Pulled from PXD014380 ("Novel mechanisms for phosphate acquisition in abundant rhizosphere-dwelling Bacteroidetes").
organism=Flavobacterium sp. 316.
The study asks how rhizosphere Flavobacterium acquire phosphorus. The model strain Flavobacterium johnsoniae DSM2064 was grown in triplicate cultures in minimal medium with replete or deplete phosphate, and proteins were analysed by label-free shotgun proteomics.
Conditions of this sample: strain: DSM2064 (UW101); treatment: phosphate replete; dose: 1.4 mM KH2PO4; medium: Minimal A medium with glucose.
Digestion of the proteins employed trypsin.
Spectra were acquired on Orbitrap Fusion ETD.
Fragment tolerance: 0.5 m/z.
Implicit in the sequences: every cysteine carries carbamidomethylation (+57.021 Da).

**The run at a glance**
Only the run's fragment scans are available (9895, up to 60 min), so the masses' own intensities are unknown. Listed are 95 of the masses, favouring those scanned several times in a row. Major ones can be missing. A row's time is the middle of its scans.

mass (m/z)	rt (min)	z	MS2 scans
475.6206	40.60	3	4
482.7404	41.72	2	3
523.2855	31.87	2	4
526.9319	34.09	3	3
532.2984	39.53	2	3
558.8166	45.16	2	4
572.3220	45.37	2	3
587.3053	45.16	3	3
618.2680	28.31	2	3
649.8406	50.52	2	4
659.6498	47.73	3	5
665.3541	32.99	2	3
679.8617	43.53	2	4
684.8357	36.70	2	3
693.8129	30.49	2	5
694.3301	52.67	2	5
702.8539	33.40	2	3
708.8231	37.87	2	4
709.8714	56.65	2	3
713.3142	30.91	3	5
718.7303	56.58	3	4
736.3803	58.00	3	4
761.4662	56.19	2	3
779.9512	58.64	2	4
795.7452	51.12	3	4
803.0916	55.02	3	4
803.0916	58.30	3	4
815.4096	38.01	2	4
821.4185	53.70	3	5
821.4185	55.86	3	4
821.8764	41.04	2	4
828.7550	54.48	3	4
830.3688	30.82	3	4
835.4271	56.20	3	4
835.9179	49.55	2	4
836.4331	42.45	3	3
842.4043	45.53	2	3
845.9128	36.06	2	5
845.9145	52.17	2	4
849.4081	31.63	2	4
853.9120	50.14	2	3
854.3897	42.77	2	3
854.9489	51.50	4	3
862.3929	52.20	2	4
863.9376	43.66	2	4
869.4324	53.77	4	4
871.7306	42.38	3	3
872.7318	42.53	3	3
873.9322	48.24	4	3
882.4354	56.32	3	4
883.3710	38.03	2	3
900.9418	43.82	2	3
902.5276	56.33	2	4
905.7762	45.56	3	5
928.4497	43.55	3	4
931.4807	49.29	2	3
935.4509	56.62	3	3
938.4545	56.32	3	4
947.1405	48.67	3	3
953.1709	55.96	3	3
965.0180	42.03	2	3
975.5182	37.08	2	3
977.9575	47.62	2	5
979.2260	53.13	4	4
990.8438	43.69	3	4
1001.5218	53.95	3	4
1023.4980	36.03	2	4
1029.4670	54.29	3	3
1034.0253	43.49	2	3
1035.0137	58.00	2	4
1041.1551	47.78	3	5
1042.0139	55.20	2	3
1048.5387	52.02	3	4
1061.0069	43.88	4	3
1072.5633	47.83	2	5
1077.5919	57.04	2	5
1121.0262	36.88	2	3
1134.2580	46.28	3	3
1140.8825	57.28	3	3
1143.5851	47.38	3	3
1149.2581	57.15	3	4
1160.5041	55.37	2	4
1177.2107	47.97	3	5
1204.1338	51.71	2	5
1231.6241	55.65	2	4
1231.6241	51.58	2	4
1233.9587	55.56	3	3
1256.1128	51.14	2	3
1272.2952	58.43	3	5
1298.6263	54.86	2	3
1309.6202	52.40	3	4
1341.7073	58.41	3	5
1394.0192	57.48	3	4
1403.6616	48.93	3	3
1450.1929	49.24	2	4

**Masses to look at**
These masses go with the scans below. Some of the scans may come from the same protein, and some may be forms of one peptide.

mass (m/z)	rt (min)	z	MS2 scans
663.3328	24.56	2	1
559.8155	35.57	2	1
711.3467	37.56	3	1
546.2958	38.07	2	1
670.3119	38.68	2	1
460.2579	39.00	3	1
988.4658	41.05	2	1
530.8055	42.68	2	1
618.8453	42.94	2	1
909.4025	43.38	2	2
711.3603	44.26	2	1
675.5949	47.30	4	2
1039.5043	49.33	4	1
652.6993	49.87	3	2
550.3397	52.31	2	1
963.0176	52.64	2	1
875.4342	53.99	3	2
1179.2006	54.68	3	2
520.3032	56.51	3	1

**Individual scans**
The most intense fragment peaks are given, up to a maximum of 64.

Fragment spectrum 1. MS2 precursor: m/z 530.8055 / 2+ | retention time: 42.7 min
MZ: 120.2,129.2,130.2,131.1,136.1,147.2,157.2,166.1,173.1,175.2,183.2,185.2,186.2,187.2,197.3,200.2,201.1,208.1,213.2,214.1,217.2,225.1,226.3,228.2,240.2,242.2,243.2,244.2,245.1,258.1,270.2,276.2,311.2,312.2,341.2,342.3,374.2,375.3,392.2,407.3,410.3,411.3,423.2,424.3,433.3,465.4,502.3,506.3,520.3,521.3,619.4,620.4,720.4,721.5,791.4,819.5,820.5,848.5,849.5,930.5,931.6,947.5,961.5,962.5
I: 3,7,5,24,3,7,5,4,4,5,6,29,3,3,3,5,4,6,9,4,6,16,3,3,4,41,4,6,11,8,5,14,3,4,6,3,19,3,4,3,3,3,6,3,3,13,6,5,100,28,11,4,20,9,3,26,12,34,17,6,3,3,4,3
Possible identities:
#1 IQVTVPFEK (prob. 99%)
Ion assignments: 147.2 -> y(1) | 276.2 -> y(2) | 423.2 -> y(3) | 520.3 -> y(4) | 619.4 -> y(5) | 720.4 -> y(6) | 819.5 -> y(7) | 410.3 -> y(7)(2+) | 947.5 -> y(8) | 242.2 -> b(2) | 341.2 -> b(3) | 129.2 -> y(1)-18 | 258.1 -> y(2)-18 | 502.3 -> y(4)-18 | 465.4 -> y(8)-18(2+) | 225.1 -> b(2)-17 | 120.2 -> imm. F | 521.3 -> y(4) iso1 | 721.5 -> y(6) iso1 | 820.5 -> y(7) iso1

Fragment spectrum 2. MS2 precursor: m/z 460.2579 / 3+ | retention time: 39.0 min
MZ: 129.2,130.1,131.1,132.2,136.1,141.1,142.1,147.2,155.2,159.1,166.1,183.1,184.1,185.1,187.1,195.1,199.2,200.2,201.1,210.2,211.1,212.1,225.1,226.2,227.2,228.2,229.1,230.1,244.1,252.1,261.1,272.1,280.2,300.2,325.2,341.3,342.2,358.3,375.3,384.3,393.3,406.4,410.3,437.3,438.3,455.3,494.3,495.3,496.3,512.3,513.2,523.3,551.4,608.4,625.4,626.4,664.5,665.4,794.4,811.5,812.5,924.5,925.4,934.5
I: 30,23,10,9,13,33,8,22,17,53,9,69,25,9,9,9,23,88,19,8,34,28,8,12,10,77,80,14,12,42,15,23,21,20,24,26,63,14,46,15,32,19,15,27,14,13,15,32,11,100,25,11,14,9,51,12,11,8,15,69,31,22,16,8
Possible identities:
#1 LNNLIWIHNNK (prob. 99%)
Ion assignments: 147.2 -> y(1) | 261.1 -> y(2) | 375.3 -> y(3) | 512.3 -> y(4) | 625.4 -> y(5) | 811.5 -> y(6) | 406.4 -> y(6)(2+) | 924.5 -> y(7) | 228.2 -> b(2) | 342.2 -> b(3) | 455.3 -> b(4) | 129.2 -> y(1)-18 | 244.1 -> y(2)-17 | 495.3 -> y(4)-17 | 794.4 -> y(6)-17 | 210.2 -> b(2)-18 | 211.1 -> b(2)-17 | 325.2 -> b(3)-17 | 437.3 -> b(4)-18 | 200.2 -> a(2) | 159.1 -> imm. W | 496.3 -> y(4)-17 iso1 | 513.2 -> y(4) iso1 | 626.4 -> y(5) iso1 | 812.5 -> y(6) iso1 | 925.4 -> y(7) iso1

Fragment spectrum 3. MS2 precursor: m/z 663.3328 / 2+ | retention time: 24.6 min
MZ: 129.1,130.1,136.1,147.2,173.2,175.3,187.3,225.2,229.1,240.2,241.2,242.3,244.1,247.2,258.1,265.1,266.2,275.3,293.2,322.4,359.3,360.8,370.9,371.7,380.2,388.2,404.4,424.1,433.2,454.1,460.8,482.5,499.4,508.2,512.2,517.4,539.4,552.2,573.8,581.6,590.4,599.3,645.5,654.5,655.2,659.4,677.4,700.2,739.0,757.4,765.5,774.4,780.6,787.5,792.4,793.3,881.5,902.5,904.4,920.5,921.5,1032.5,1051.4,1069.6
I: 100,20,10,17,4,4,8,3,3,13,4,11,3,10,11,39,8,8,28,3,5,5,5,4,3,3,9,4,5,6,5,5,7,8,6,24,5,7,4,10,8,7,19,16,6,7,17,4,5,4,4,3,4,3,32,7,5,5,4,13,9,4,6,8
Possible identities:
#1 EYLKDGSEKEK (prob. 99%)
Ion assignments: 147.2 -> y(1) | 404.4 -> y(3) | 677.4 -> y(6) | 792.4 -> y(7) | 920.5 -> y(8) | 460.8 -> y(8)(2+) | 293.2 -> b(2) | 129.1 -> y(1)-18 | 659.4 -> y(6)-18 | 774.4 -> y(7)-18 | 902.5 -> y(8)-18 | 275.3 -> b(2)-18 | 388.2 -> b(3)-18 | 904.4 -> b(8)-18 | 1032.5 -> b(9)-18 | 265.1 -> a(2) | 765.5 -> a(7) | 517.4 -> y(9)(2+) or b(4)-17 | 654.5 -> parent-18(2+) | 136.1 -> imm. Y | 921.5 -> y(8) iso1

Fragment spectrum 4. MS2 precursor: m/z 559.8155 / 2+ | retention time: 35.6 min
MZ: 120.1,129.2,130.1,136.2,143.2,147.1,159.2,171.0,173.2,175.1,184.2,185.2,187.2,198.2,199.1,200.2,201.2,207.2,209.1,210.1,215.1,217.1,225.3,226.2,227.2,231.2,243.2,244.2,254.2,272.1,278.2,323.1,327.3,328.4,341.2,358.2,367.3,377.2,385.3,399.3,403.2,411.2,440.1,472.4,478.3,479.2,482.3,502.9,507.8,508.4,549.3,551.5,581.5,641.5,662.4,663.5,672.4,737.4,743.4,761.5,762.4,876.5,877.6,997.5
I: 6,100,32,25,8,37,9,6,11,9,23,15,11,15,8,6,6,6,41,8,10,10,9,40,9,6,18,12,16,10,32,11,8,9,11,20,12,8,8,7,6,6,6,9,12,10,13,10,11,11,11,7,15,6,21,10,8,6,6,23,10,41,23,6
Possible identities:
#1 NKDVLATVMK (prob. 99%)
Ion assignments: 147.1 -> y(1) | 278.2 -> y(2) | 377.2 -> y(3) | 478.3 -> y(4) | 549.3 -> y(5) | 662.4 -> y(6) | 761.5 -> y(7) | 876.5 -> y(8) | 502.9 -> y(9)(2+) | 243.2 -> b(2) | 358.2 -> b(3) | 641.5 -> b(6) | 129.2 -> y(1)-18 | 743.4 -> y(7)-18 | 226.2 -> b(2)-17 | 341.2 -> b(3)-17 | 440.1 -> b(4)-17 | 215.1 -> a(2) | 663.5 -> y(6) iso1 | 762.4 -> y(7) iso1 | 877.6 -> y(8) iso1

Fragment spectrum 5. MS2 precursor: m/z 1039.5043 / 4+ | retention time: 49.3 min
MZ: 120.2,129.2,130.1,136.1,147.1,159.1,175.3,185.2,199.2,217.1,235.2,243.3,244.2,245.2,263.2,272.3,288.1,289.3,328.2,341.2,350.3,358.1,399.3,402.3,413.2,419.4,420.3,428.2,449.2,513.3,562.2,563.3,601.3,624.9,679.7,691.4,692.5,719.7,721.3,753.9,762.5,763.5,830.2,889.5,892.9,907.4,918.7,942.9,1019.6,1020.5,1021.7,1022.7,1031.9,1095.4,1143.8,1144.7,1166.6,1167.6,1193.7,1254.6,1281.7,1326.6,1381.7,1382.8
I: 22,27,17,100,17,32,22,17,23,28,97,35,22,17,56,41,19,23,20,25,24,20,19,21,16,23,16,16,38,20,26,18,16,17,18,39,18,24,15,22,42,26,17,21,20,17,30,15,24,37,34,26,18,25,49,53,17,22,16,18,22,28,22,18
Possible identities:
#1 VYADIVINHNSGGQSEANPFTGTNTWTNFTGVASGKFPR (prob. 90%)
Ion assignments: 175.3 -> y(1) | 272.3 -> y(2) | 419.4 -> y(3) | 691.4 -> y(6) | 762.5 -> y(7) | 918.7 -> y(9) | 1019.6 -> y(10) | 1166.6 -> y(11) | 1381.7 -> y(13) | 1095.4 -> y(20)(2+) | 1143.8 -> y(21)(2+) | 263.2 -> b(2) | 449.2 -> b(4) | 562.2 -> b(5) | 513.3 -> b(9)(2+) | 402.3 -> y(3)-17 | 235.2 -> a(2) | 120.2 -> imm. F | 136.1 -> imm. Y | 159.1 -> imm. W | 692.5 -> y(6) iso1 | 763.5 -> y(7) iso1 | 1382.8 -> y(13) iso1

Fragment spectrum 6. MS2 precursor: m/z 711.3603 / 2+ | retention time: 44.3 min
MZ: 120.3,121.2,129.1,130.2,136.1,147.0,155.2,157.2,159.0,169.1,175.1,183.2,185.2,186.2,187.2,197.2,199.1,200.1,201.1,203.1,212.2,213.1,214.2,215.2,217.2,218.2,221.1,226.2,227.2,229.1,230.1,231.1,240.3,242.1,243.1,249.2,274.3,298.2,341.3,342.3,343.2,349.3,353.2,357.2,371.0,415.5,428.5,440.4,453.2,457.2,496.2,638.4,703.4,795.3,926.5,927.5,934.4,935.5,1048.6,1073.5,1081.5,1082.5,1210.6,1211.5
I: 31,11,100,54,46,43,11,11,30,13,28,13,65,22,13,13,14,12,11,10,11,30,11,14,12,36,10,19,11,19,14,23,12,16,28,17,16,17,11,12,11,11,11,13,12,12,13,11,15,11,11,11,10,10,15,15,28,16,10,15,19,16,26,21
Possible identities: not identified

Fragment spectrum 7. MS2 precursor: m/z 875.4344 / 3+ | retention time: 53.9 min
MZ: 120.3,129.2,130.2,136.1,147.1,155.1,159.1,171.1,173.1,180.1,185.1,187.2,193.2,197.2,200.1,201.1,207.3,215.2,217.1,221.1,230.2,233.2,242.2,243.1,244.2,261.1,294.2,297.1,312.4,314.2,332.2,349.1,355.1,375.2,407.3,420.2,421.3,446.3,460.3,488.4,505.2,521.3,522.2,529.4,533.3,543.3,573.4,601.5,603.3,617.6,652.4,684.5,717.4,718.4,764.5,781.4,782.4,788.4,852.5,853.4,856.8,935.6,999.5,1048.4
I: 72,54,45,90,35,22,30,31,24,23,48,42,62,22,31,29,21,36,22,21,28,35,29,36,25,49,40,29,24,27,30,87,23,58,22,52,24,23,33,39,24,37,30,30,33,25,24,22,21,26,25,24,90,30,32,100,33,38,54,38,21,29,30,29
Possible identities:
#1 GYQALFLQGGASTAFLM[Oxidation]APYNLM[Oxidation]K (prob. 99%)
Ion assignments: 147.1 -> y(1) | 294.2 -> y(2) | 407.3 -> y(3) | 521.3 -> y(4) | 261.1 -> y(4)(2+) | 684.5 -> y(5) | 781.4 -> y(6) | 852.5 -> y(7) | 999.5 -> y(8) | 221.1 -> b(2) | 349.1 -> b(3) | 420.2 -> b(4) | 533.3 -> b(5) | 120.3 -> imm. F | 136.1 -> imm. Y | 782.4 -> y(6) iso1 | 853.4 -> y(7) iso1

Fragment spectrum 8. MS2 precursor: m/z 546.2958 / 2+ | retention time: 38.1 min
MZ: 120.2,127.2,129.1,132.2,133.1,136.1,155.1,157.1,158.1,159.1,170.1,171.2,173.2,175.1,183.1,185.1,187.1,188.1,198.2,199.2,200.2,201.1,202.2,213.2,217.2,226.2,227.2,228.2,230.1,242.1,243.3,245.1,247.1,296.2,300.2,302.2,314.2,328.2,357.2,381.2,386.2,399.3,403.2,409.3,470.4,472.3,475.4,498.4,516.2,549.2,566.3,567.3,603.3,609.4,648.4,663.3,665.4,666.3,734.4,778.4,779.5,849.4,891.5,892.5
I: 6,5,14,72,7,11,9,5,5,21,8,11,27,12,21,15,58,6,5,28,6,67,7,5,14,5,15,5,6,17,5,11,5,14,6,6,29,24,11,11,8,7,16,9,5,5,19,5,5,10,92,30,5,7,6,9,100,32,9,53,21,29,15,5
Possible identities:
#1 EALLVYNNR (prob. 99%)
Ion assignments: 175.1 -> y(1) | 403.2 -> y(3) | 566.3 -> y(4) | 665.4 -> y(5) | 778.4 -> y(6) | 891.5 -> y(7) | 201.1 -> b(2) | 314.2 -> b(3) | 157.1 -> y(1)-18 | 386.2 -> y(3)-17 | 549.2 -> y(4)-17 | 648.4 -> y(5)-17 | 183.1 -> b(2)-18 | 296.2 -> b(3)-18 | 409.3 -> b(4)-18 | 173.2 -> a(2) | 399.3 -> a(4) | 498.4 -> a(5) | 136.1 -> imm. Y | 567.3 -> y(4) iso1 | 666.3 -> y(5) iso1 | 779.5 -> y(6) iso1 | 892.5 -> y(7) iso1

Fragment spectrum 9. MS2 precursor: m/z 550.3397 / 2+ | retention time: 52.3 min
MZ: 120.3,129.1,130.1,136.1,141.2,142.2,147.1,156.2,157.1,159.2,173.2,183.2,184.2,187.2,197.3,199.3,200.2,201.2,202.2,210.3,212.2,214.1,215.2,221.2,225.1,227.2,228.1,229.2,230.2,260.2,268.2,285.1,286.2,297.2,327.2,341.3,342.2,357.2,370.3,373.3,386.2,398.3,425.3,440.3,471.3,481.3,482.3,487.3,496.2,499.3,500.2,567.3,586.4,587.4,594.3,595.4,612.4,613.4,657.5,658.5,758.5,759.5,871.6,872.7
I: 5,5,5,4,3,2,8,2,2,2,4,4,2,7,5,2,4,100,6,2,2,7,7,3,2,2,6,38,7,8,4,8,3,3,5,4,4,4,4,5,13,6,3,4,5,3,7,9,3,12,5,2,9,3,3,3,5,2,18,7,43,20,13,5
Possible identities:
#1 DLITAVNILK (prob. 99%)
Ion assignments: 147.1 -> y(1) | 260.2 -> y(2) | 373.3 -> y(3) | 487.3 -> y(4) | 586.4 -> y(5) | 657.5 -> y(6) | 758.5 -> y(7) | 871.6 -> y(8) | 229.2 -> b(2) | 342.2 -> b(3) | 613.4 -> b(6) | 129.1 -> y(1)-18 | 425.3 -> b(4)-18 | 496.2 -> b(5)-18 | 201.2 -> a(2) | 587.4 -> y(5) iso1 | 658.5 -> y(6) iso1 | 759.5 -> y(7) iso1 | 872.7 -> y(8) iso1

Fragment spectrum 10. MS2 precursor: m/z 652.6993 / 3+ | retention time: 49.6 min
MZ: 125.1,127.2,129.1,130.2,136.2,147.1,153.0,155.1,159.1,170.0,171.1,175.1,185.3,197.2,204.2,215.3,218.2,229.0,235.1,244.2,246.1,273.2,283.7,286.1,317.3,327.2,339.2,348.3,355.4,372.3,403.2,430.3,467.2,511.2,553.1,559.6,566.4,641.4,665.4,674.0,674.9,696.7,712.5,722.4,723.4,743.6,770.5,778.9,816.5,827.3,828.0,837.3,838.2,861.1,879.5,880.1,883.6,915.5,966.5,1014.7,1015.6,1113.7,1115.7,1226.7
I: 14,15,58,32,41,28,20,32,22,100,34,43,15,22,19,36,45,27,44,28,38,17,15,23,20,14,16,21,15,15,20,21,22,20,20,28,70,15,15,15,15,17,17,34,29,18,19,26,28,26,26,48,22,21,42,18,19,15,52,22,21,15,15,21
Possible identities:
#1 NMGPAGTTLVVVKEEILGK (prob. 99%)
Ion assignments: 147.1 -> y(1) | 204.2 -> y(2) | 317.3 -> y(3) | 159.1 -> y(3)(2+) | 430.3 -> y(4) | 559.6 -> y(5) | 816.5 -> y(7) | 915.5 -> y(8) | 1014.7 -> y(9) | 339.2 -> y(9)(3+) | 1113.7 -> y(10) | 1226.7 -> y(11) | 743.6 -> y(14)(2+) | 778.9 -> y(15)(2+) | 246.1 -> b(2) | 129.1 -> y(1)-18 | 286.1 -> b(3)-17 | 511.2 -> b(6)-17 | 218.2 -> a(2) | 372.3 -> y(10)(3+) or a(4)

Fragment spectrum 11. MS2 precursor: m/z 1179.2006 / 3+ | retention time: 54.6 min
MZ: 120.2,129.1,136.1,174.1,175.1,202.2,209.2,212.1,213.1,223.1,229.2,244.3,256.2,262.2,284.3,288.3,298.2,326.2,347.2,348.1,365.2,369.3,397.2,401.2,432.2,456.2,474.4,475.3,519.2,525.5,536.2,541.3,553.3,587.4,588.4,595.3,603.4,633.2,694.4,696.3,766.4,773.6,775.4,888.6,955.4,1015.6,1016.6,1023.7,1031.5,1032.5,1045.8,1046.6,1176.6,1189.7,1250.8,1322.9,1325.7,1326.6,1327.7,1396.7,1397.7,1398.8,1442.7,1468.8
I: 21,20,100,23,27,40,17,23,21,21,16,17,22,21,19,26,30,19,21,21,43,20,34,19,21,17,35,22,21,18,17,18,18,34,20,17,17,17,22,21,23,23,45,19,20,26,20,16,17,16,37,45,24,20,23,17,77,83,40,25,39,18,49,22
Possible identities:
#1 NSYGNNDEGSFGGFPDLCHAAPNVQNWLWLR (prob. 90%)
Ion assignments: 175.1 -> y(1) | 288.3 -> y(2) | 474.4 -> y(3) | 587.4 -> y(4) | 773.6 -> y(5) | 1015.6 -> y(7) | 1325.7 -> y(10) | 1396.7 -> y(11) | 1045.8 -> y(17)(2+) | 202.2 -> b(2) | 365.2 -> b(3) | 536.2 -> b(5) | 456.2 -> y(3)-18 | 347.2 -> b(3)-18 | 519.2 -> b(5)-17 | 633.2 -> b(6)-17 | 174.1 -> a(2) | 120.2 -> imm. F | 136.1 -> imm. Y | 1016.6 -> y(7) iso1

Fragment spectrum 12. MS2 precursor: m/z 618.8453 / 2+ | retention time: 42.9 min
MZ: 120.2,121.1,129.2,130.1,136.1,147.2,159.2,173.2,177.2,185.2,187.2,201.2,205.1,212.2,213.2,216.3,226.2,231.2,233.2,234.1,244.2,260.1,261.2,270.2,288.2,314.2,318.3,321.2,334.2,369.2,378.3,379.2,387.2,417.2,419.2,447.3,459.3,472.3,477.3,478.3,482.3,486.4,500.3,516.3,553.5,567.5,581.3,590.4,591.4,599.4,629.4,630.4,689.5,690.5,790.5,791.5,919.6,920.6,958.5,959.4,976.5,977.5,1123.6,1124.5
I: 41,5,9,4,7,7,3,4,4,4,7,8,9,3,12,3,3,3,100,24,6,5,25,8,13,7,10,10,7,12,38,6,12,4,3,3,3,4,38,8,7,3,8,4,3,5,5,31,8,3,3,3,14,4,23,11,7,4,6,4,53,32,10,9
Possible identities:
#1 LFGETVVVASSK (prob. 99%)
Ion assignments: 147.2 -> y(1) | 234.1 -> y(2) | 321.2 -> y(3) | 590.4 -> y(6) | 689.5 -> y(7) | 790.5 -> y(8) | 919.6 -> y(9) | 976.5 -> y(10) | 1123.6 -> y(11) | 261.2 -> b(2) | 318.3 -> b(3) | 447.3 -> b(4) | 129.2 -> y(1)-18 | 958.5 -> y(10)-18 | 244.2 -> b(2)-17 | 629.4 -> b(6)-18 | 233.2 -> a(2) | 419.2 -> a(4) | 120.2 -> imm. F | 591.4 -> y(6) iso1 | 690.5 -> y(7) iso1 | 791.5 -> y(8) iso1 | 920.6 -> y(9) iso1 | 977.5 -> y(10) iso1 | 1124.5 -> y(11) iso1

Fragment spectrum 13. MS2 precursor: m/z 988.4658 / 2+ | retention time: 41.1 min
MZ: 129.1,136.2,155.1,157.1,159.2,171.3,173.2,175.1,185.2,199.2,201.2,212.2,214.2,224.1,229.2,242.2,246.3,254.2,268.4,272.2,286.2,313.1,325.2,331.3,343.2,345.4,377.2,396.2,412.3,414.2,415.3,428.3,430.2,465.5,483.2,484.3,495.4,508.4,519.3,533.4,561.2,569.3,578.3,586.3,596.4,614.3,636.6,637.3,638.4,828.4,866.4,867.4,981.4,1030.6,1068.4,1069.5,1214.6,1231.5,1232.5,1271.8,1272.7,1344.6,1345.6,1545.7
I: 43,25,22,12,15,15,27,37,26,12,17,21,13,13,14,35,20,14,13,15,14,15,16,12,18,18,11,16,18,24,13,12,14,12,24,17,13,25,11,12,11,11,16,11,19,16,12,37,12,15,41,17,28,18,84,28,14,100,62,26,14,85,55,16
Possible identities:
#1 ATGTTSILYSDNDEYVAR (prob. 99%)
Ion assignments: 175.1 -> y(1) | 246.3 -> y(2) | 345.4 -> y(3) | 508.4 -> y(4) | 637.3 -> y(5) | 866.4 -> y(7) | 981.4 -> y(8) | 1068.4 -> y(9) | 1231.5 -> y(10) | 1344.6 -> y(11) | 173.2 -> b(2) | 331.3 -> b(4) | 519.3 -> b(6) | 157.1 -> y(1)-18 | 229.2 -> y(2)-17 | 155.1 -> b(2)-18 | 212.2 -> b(3)-18 | 313.1 -> b(4)-18 | 414.2 -> b(5)-18 | 614.3 -> b(7)-18 | 136.2 -> imm. Y | 638.4 -> y(5) iso1 | 867.4 -> y(7) iso1 | 1069.5 -> y(9) iso1 | 1232.5 -> y(10) iso1 | 1345.6 -> y(11) iso1

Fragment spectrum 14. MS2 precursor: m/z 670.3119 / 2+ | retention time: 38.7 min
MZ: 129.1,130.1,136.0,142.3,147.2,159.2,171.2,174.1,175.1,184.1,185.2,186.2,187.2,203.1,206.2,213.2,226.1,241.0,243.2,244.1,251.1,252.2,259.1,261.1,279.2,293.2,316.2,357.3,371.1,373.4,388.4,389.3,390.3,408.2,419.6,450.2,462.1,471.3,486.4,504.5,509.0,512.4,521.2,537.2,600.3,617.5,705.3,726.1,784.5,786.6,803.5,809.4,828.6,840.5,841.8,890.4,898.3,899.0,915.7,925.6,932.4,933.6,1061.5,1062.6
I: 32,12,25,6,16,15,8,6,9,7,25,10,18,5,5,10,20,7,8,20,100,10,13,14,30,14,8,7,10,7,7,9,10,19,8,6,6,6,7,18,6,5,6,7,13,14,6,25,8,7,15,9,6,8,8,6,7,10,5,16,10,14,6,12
Possible identities:
#1 DYEEWLDKNK (prob. 99%)
Ion assignments: 147.2 -> y(1) | 389.3 -> y(3) | 504.5 -> y(4) | 617.5 -> y(5) | 803.5 -> y(6) | 932.4 -> y(7) | 279.2 -> b(2) | 408.2 -> b(3) | 537.2 -> b(4) | 129.1 -> y(1)-18 | 243.2 -> y(2)-18 | 486.4 -> y(4)-18 | 390.3 -> b(3)-18 | 705.3 -> b(5)-18 | 251.1 -> a(2) | 261.1 -> b(2)-18 or y(2) | 136.0 -> imm. Y | 159.2 -> imm. W

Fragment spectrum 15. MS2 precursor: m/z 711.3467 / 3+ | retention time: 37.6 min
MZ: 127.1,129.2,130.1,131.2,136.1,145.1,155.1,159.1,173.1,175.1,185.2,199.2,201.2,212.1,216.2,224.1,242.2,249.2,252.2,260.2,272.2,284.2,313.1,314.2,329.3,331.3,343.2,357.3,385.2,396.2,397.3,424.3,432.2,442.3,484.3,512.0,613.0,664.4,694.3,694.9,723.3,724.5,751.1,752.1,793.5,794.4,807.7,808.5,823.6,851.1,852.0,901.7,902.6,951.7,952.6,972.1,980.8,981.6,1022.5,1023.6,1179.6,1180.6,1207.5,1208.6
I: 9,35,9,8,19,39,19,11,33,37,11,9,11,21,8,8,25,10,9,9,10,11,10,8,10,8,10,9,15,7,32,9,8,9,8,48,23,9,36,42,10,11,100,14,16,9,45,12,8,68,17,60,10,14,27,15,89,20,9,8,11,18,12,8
Relative to scan 13, this peptide measures about 156.10 Da heavier. The peaks in common include that scan's b(2) and y(1). Shifted by that mass: scan 13's y(4) to 664.4 (y(5) here), y(5) to 793.5 (y(6) here), y(7) to 1022.5 (y(8) here).
Possible identities:
#1 ATGTTSILYSDNDEYVARR (prob. 99%)
Ion assignments: 175.1 -> y(1) | 664.4 -> y(5) | 793.5 -> y(6) | 397.3 -> y(6)(2+) | 1022.5 -> y(8) | 512.0 -> y(8)(2+) | 694.3 -> y(11)(2+) | 751.1 -> y(12)(2+) | 807.7 -> y(13)(2+) | 851.1 -> y(14)(2+) | 980.8 -> y(17)(2+) | 173.1 -> b(2) | 432.2 -> b(5) | 385.2 -> y(3)-17 | 484.3 -> y(4)-17 | 155.1 -> b(2)-18 | 212.1 -> b(3)-18 | 145.1 -> a(2) | 313.1 -> b(4)-18 or y(2)-18 | 331.3 -> y(2) or b(4) | 613.0 -> y(10)(2+) or b(12)(2+) | 901.7 -> y(15)(2+) or b(17)(2+) | 136.1 -> imm. Y | 794.4 -> y(6) iso1

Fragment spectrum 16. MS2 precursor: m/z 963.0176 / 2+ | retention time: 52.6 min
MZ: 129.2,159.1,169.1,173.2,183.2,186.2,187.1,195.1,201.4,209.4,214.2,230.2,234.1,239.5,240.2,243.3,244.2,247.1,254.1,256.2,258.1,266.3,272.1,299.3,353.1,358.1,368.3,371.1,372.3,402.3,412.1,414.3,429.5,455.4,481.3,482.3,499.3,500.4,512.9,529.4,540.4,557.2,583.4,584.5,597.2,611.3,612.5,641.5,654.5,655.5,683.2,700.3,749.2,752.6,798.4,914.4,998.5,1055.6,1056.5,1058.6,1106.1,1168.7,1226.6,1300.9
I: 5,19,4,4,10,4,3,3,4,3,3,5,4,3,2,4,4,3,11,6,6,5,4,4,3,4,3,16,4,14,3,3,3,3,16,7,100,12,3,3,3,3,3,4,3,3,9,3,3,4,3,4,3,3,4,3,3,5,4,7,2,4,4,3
Possible identities:
#1 VTAWGNAGIGSIWLPPASK (prob. 99%)
Ion assignments: 234.1 -> y(2) | 402.3 -> y(4) | 499.3 -> y(5) | 612.5 -> y(6) | 798.4 -> y(7) | 1055.6 -> y(10) | 1168.7 -> y(11) | 272.1 -> b(3) | 700.3 -> b(7) | 129.2 -> y(1)-18 | 481.3 -> y(5)-18 | 183.2 -> b(2)-18 | 254.1 -> b(3)-18 | 611.3 -> b(6)-18 | 173.2 -> a(2) | 244.2 -> a(3) | 159.1 -> imm. W | 500.4 -> y(5) iso1 | 1056.5 -> y(10) iso1

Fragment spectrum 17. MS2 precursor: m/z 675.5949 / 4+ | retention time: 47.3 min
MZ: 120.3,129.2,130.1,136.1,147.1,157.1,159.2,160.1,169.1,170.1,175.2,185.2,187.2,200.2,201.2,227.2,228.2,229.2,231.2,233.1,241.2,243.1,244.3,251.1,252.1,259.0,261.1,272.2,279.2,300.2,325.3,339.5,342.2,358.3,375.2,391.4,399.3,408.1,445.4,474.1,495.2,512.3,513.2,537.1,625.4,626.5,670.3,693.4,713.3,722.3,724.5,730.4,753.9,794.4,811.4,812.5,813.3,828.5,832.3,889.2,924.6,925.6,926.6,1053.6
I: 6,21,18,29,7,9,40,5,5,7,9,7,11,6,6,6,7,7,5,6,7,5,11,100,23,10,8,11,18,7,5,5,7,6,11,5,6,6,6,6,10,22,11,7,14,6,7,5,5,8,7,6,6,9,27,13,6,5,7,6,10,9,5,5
Against scan 2, the neutral mass is about 1320.60 Da heavier. Recurring here: scan 2's y(1), y(3), y(4), y(5), y(6) and y(7).
Possible identities:
#1 DYEEWLDKNKLNNLIWIHNNK (prob. 99%)
Ion assignments: 147.1 -> y(1) | 375.2 -> y(3) | 512.3 -> y(4) | 625.4 -> y(5) | 811.4 -> y(6) | 924.6 -> y(7) | 753.9 -> y(12)(2+) | 279.2 -> b(2) | 408.1 -> b(3) | 537.1 -> b(4) | 129.2 -> y(1)-18 | 243.1 -> y(2)-18 | 244.3 -> y(2)-17 | 358.3 -> y(3)-17 | 495.2 -> y(4)-17 | 794.4 -> y(6)-17 | 251.1 -> a(2) | 261.1 -> y(2) or b(2)-18 | 136.1 -> imm. Y | 159.2 -> imm. W | 626.5 -> y(5) iso1 | 812.5 -> y(6) iso1

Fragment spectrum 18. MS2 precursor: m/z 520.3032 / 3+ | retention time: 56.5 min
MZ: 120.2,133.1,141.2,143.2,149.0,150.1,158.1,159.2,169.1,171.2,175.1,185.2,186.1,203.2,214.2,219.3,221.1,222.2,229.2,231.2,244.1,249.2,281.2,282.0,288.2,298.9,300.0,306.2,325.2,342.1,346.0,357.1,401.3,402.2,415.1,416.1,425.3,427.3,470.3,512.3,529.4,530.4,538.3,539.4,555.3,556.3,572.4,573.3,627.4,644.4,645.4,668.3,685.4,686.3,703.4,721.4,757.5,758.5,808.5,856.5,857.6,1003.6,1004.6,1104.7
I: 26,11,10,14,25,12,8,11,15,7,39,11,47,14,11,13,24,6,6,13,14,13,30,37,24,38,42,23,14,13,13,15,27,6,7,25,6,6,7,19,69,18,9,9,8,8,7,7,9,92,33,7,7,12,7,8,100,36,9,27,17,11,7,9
Possible identities: not identified

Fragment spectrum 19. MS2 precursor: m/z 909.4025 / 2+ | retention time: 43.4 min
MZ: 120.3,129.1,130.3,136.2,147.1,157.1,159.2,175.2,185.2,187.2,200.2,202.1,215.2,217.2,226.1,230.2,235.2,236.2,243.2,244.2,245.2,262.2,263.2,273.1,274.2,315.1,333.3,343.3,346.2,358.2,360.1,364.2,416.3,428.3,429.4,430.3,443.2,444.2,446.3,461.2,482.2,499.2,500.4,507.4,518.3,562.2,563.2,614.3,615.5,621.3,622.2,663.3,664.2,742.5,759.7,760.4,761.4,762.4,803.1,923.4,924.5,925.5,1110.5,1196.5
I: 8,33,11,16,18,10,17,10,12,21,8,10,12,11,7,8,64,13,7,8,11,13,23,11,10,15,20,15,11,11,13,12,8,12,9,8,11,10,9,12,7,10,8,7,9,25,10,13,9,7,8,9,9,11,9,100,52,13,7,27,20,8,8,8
Possible identities:
#1 DFTGNSSWYPTTQADK (prob. 99%)
Ion assignments: 147.1 -> y(1) | 262.2 -> y(2) | 333.3 -> y(3) | 461.2 -> y(4) | 562.2 -> y(5) | 663.3 -> y(6) | 760.4 -> y(7) | 923.4 -> y(8) | 1196.5 -> y(10) | 263.2 -> b(2) | 364.2 -> b(3) | 622.2 -> b(6) | 129.1 -> y(1)-18 | 244.2 -> y(2)-18 | 315.1 -> y(3)-18 | 346.2 -> b(3)-18 | 235.2 -> a(2) | 507.4 -> a(5) | 245.2 -> y(2)-17 or b(2)-18 | 136.2 -> imm. Y | 159.2 -> imm. W | 563.2 -> y(5) iso1 | 761.4 -> y(7) iso1 | 924.5 -> y(8) iso1

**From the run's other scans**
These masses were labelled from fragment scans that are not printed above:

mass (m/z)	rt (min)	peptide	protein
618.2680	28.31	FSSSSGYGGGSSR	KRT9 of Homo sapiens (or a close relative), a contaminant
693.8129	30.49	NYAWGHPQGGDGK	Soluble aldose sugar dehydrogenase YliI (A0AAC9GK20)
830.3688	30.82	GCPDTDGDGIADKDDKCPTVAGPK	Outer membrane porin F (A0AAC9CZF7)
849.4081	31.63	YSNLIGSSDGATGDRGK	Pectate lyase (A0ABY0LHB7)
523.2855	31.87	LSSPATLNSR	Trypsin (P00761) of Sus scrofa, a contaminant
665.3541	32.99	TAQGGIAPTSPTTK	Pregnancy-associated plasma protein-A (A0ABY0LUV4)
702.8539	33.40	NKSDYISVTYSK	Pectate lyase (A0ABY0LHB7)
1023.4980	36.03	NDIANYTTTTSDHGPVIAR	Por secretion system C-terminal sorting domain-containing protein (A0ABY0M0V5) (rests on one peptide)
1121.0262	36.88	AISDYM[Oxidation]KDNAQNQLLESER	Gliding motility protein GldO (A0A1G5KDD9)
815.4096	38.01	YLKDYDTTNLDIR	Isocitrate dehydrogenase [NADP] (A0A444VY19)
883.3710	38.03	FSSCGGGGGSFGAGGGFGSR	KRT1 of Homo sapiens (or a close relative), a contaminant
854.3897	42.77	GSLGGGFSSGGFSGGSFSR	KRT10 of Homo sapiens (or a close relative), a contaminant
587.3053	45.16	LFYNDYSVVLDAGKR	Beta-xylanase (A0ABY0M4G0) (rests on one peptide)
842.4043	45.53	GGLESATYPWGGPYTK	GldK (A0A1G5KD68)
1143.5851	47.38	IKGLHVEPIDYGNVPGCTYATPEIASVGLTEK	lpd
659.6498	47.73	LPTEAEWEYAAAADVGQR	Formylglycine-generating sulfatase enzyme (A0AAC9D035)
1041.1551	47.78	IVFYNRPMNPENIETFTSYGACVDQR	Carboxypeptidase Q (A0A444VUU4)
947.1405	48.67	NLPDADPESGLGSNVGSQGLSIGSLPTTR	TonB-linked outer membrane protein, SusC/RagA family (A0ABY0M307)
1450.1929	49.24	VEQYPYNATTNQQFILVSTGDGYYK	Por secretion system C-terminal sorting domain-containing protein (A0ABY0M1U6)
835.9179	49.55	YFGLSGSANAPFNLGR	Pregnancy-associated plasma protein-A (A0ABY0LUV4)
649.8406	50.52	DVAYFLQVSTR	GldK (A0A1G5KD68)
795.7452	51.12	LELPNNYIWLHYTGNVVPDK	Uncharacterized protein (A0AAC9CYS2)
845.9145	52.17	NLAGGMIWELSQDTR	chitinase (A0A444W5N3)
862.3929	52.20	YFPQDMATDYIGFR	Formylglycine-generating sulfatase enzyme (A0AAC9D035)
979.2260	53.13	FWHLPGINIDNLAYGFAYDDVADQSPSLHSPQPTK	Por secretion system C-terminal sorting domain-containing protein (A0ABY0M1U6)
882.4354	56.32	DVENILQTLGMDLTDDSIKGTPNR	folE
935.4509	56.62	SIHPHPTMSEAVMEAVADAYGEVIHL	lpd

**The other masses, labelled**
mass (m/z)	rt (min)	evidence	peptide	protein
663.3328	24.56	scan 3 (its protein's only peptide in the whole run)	EYLKDGSEKEK	Glycoamylase-like domain-containing protein (A0ABY0LFY4) (rests on one peptide)
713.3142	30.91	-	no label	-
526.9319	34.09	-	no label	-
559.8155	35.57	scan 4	NKDVLATVMK	aspC
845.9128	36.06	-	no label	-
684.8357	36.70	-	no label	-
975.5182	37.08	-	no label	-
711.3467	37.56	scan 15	ATGTTSILYSDNDEYVARR	Putative alpha amylase (A0A444W0V6)
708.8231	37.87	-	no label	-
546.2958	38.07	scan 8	EALLVYNNR	aspC
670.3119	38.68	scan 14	DYEEWLDKNK	Putative alpha amylase (A0A444W0V6)
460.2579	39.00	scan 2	LNNLIWIHNNK	Putative alpha amylase (A0A444W0V6)
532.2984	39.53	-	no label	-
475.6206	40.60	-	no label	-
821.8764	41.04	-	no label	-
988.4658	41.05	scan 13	ATGTTSILYSDNDEYVAR	Putative alpha amylase (A0A444W0V6)
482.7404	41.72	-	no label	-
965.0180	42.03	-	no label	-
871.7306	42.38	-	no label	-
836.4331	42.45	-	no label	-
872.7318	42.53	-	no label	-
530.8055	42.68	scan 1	IQVTVPFEK	Putative auto-transporter adhesin head GIN domain-containing protein (A0AAC9D344)
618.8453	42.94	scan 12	LFGETVVVASSK	serC
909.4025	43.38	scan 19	DFTGNSSWYPTTQADK	a variant or close relative of Putative alpha amylase (A0A444W0V6)
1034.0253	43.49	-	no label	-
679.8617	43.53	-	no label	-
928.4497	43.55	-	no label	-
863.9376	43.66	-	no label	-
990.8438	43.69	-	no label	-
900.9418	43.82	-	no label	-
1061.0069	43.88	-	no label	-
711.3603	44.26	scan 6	no label	-
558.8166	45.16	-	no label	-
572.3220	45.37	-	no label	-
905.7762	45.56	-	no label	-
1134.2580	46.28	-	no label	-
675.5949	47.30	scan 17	DYEEWLDKNKLNNLIWIHNNK	Putative alpha amylase (A0A444W0V6)
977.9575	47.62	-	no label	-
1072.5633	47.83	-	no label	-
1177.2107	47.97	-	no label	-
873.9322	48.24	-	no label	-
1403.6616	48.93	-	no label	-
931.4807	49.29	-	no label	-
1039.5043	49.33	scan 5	VYADIVINHNSGGQSEANPFTGTNTWTNFTGVASGKFPR	Putative alpha amylase (A0A444W0V6)
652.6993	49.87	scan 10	NMGPAGTTLVVVKEEILGK	serC
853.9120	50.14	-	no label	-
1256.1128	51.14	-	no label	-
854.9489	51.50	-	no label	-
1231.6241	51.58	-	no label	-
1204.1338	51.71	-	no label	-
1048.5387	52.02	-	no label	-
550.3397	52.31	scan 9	DLITAVNILK	aspC
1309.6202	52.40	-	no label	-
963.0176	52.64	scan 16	VTAWGNAGIGSIWLPPASK	Putative alpha amylase (A0A444W0V6)
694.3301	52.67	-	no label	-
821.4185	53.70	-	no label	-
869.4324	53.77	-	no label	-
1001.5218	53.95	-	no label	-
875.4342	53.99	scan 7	GYQALFLQGGASTAFLM[Oxidation]APYNLM[Oxidation]K	serC
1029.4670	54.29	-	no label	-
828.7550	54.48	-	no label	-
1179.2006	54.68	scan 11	NSYGNNDEGSFGGFPDLCHAAPNVQNWLWLR	Putative alpha amylase (A0A444W0V6)
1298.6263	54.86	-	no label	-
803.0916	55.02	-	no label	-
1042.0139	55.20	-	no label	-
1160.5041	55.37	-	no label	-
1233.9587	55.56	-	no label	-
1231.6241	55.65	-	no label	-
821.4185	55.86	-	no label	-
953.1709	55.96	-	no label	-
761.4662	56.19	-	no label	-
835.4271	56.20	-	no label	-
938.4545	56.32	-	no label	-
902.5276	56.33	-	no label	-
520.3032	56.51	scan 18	no label	-
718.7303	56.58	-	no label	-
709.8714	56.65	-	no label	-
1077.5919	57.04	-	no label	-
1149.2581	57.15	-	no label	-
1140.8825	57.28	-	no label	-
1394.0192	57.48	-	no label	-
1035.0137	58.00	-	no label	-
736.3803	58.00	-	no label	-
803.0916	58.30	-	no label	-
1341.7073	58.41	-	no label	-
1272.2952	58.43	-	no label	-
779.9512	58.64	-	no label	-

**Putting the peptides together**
- Scans 2, 5, 11, 13, 14, 15, 16, 17 and 19: 9 peptides of Putative alpha amylase (NU08_1190, A0A444W0V6, Flavobacterium anhuiense) or of its close relatives.
- Scans 4, 8 and 9: 3 peptides of Aminotransferase (aspC, A0AAC9CWV9, Flavobacterium anhuiense). These scans cover residues 253-262 and 380-398 of its 398 residues.
- Scans 7, 10 and 12: 3 peptides of Phosphoserine aminotransferase (serC, A0A444VUA8, Flavobacterium anhuiense). These scans cover residues 66-89, 112-123 and 194-212 of its 356 residues.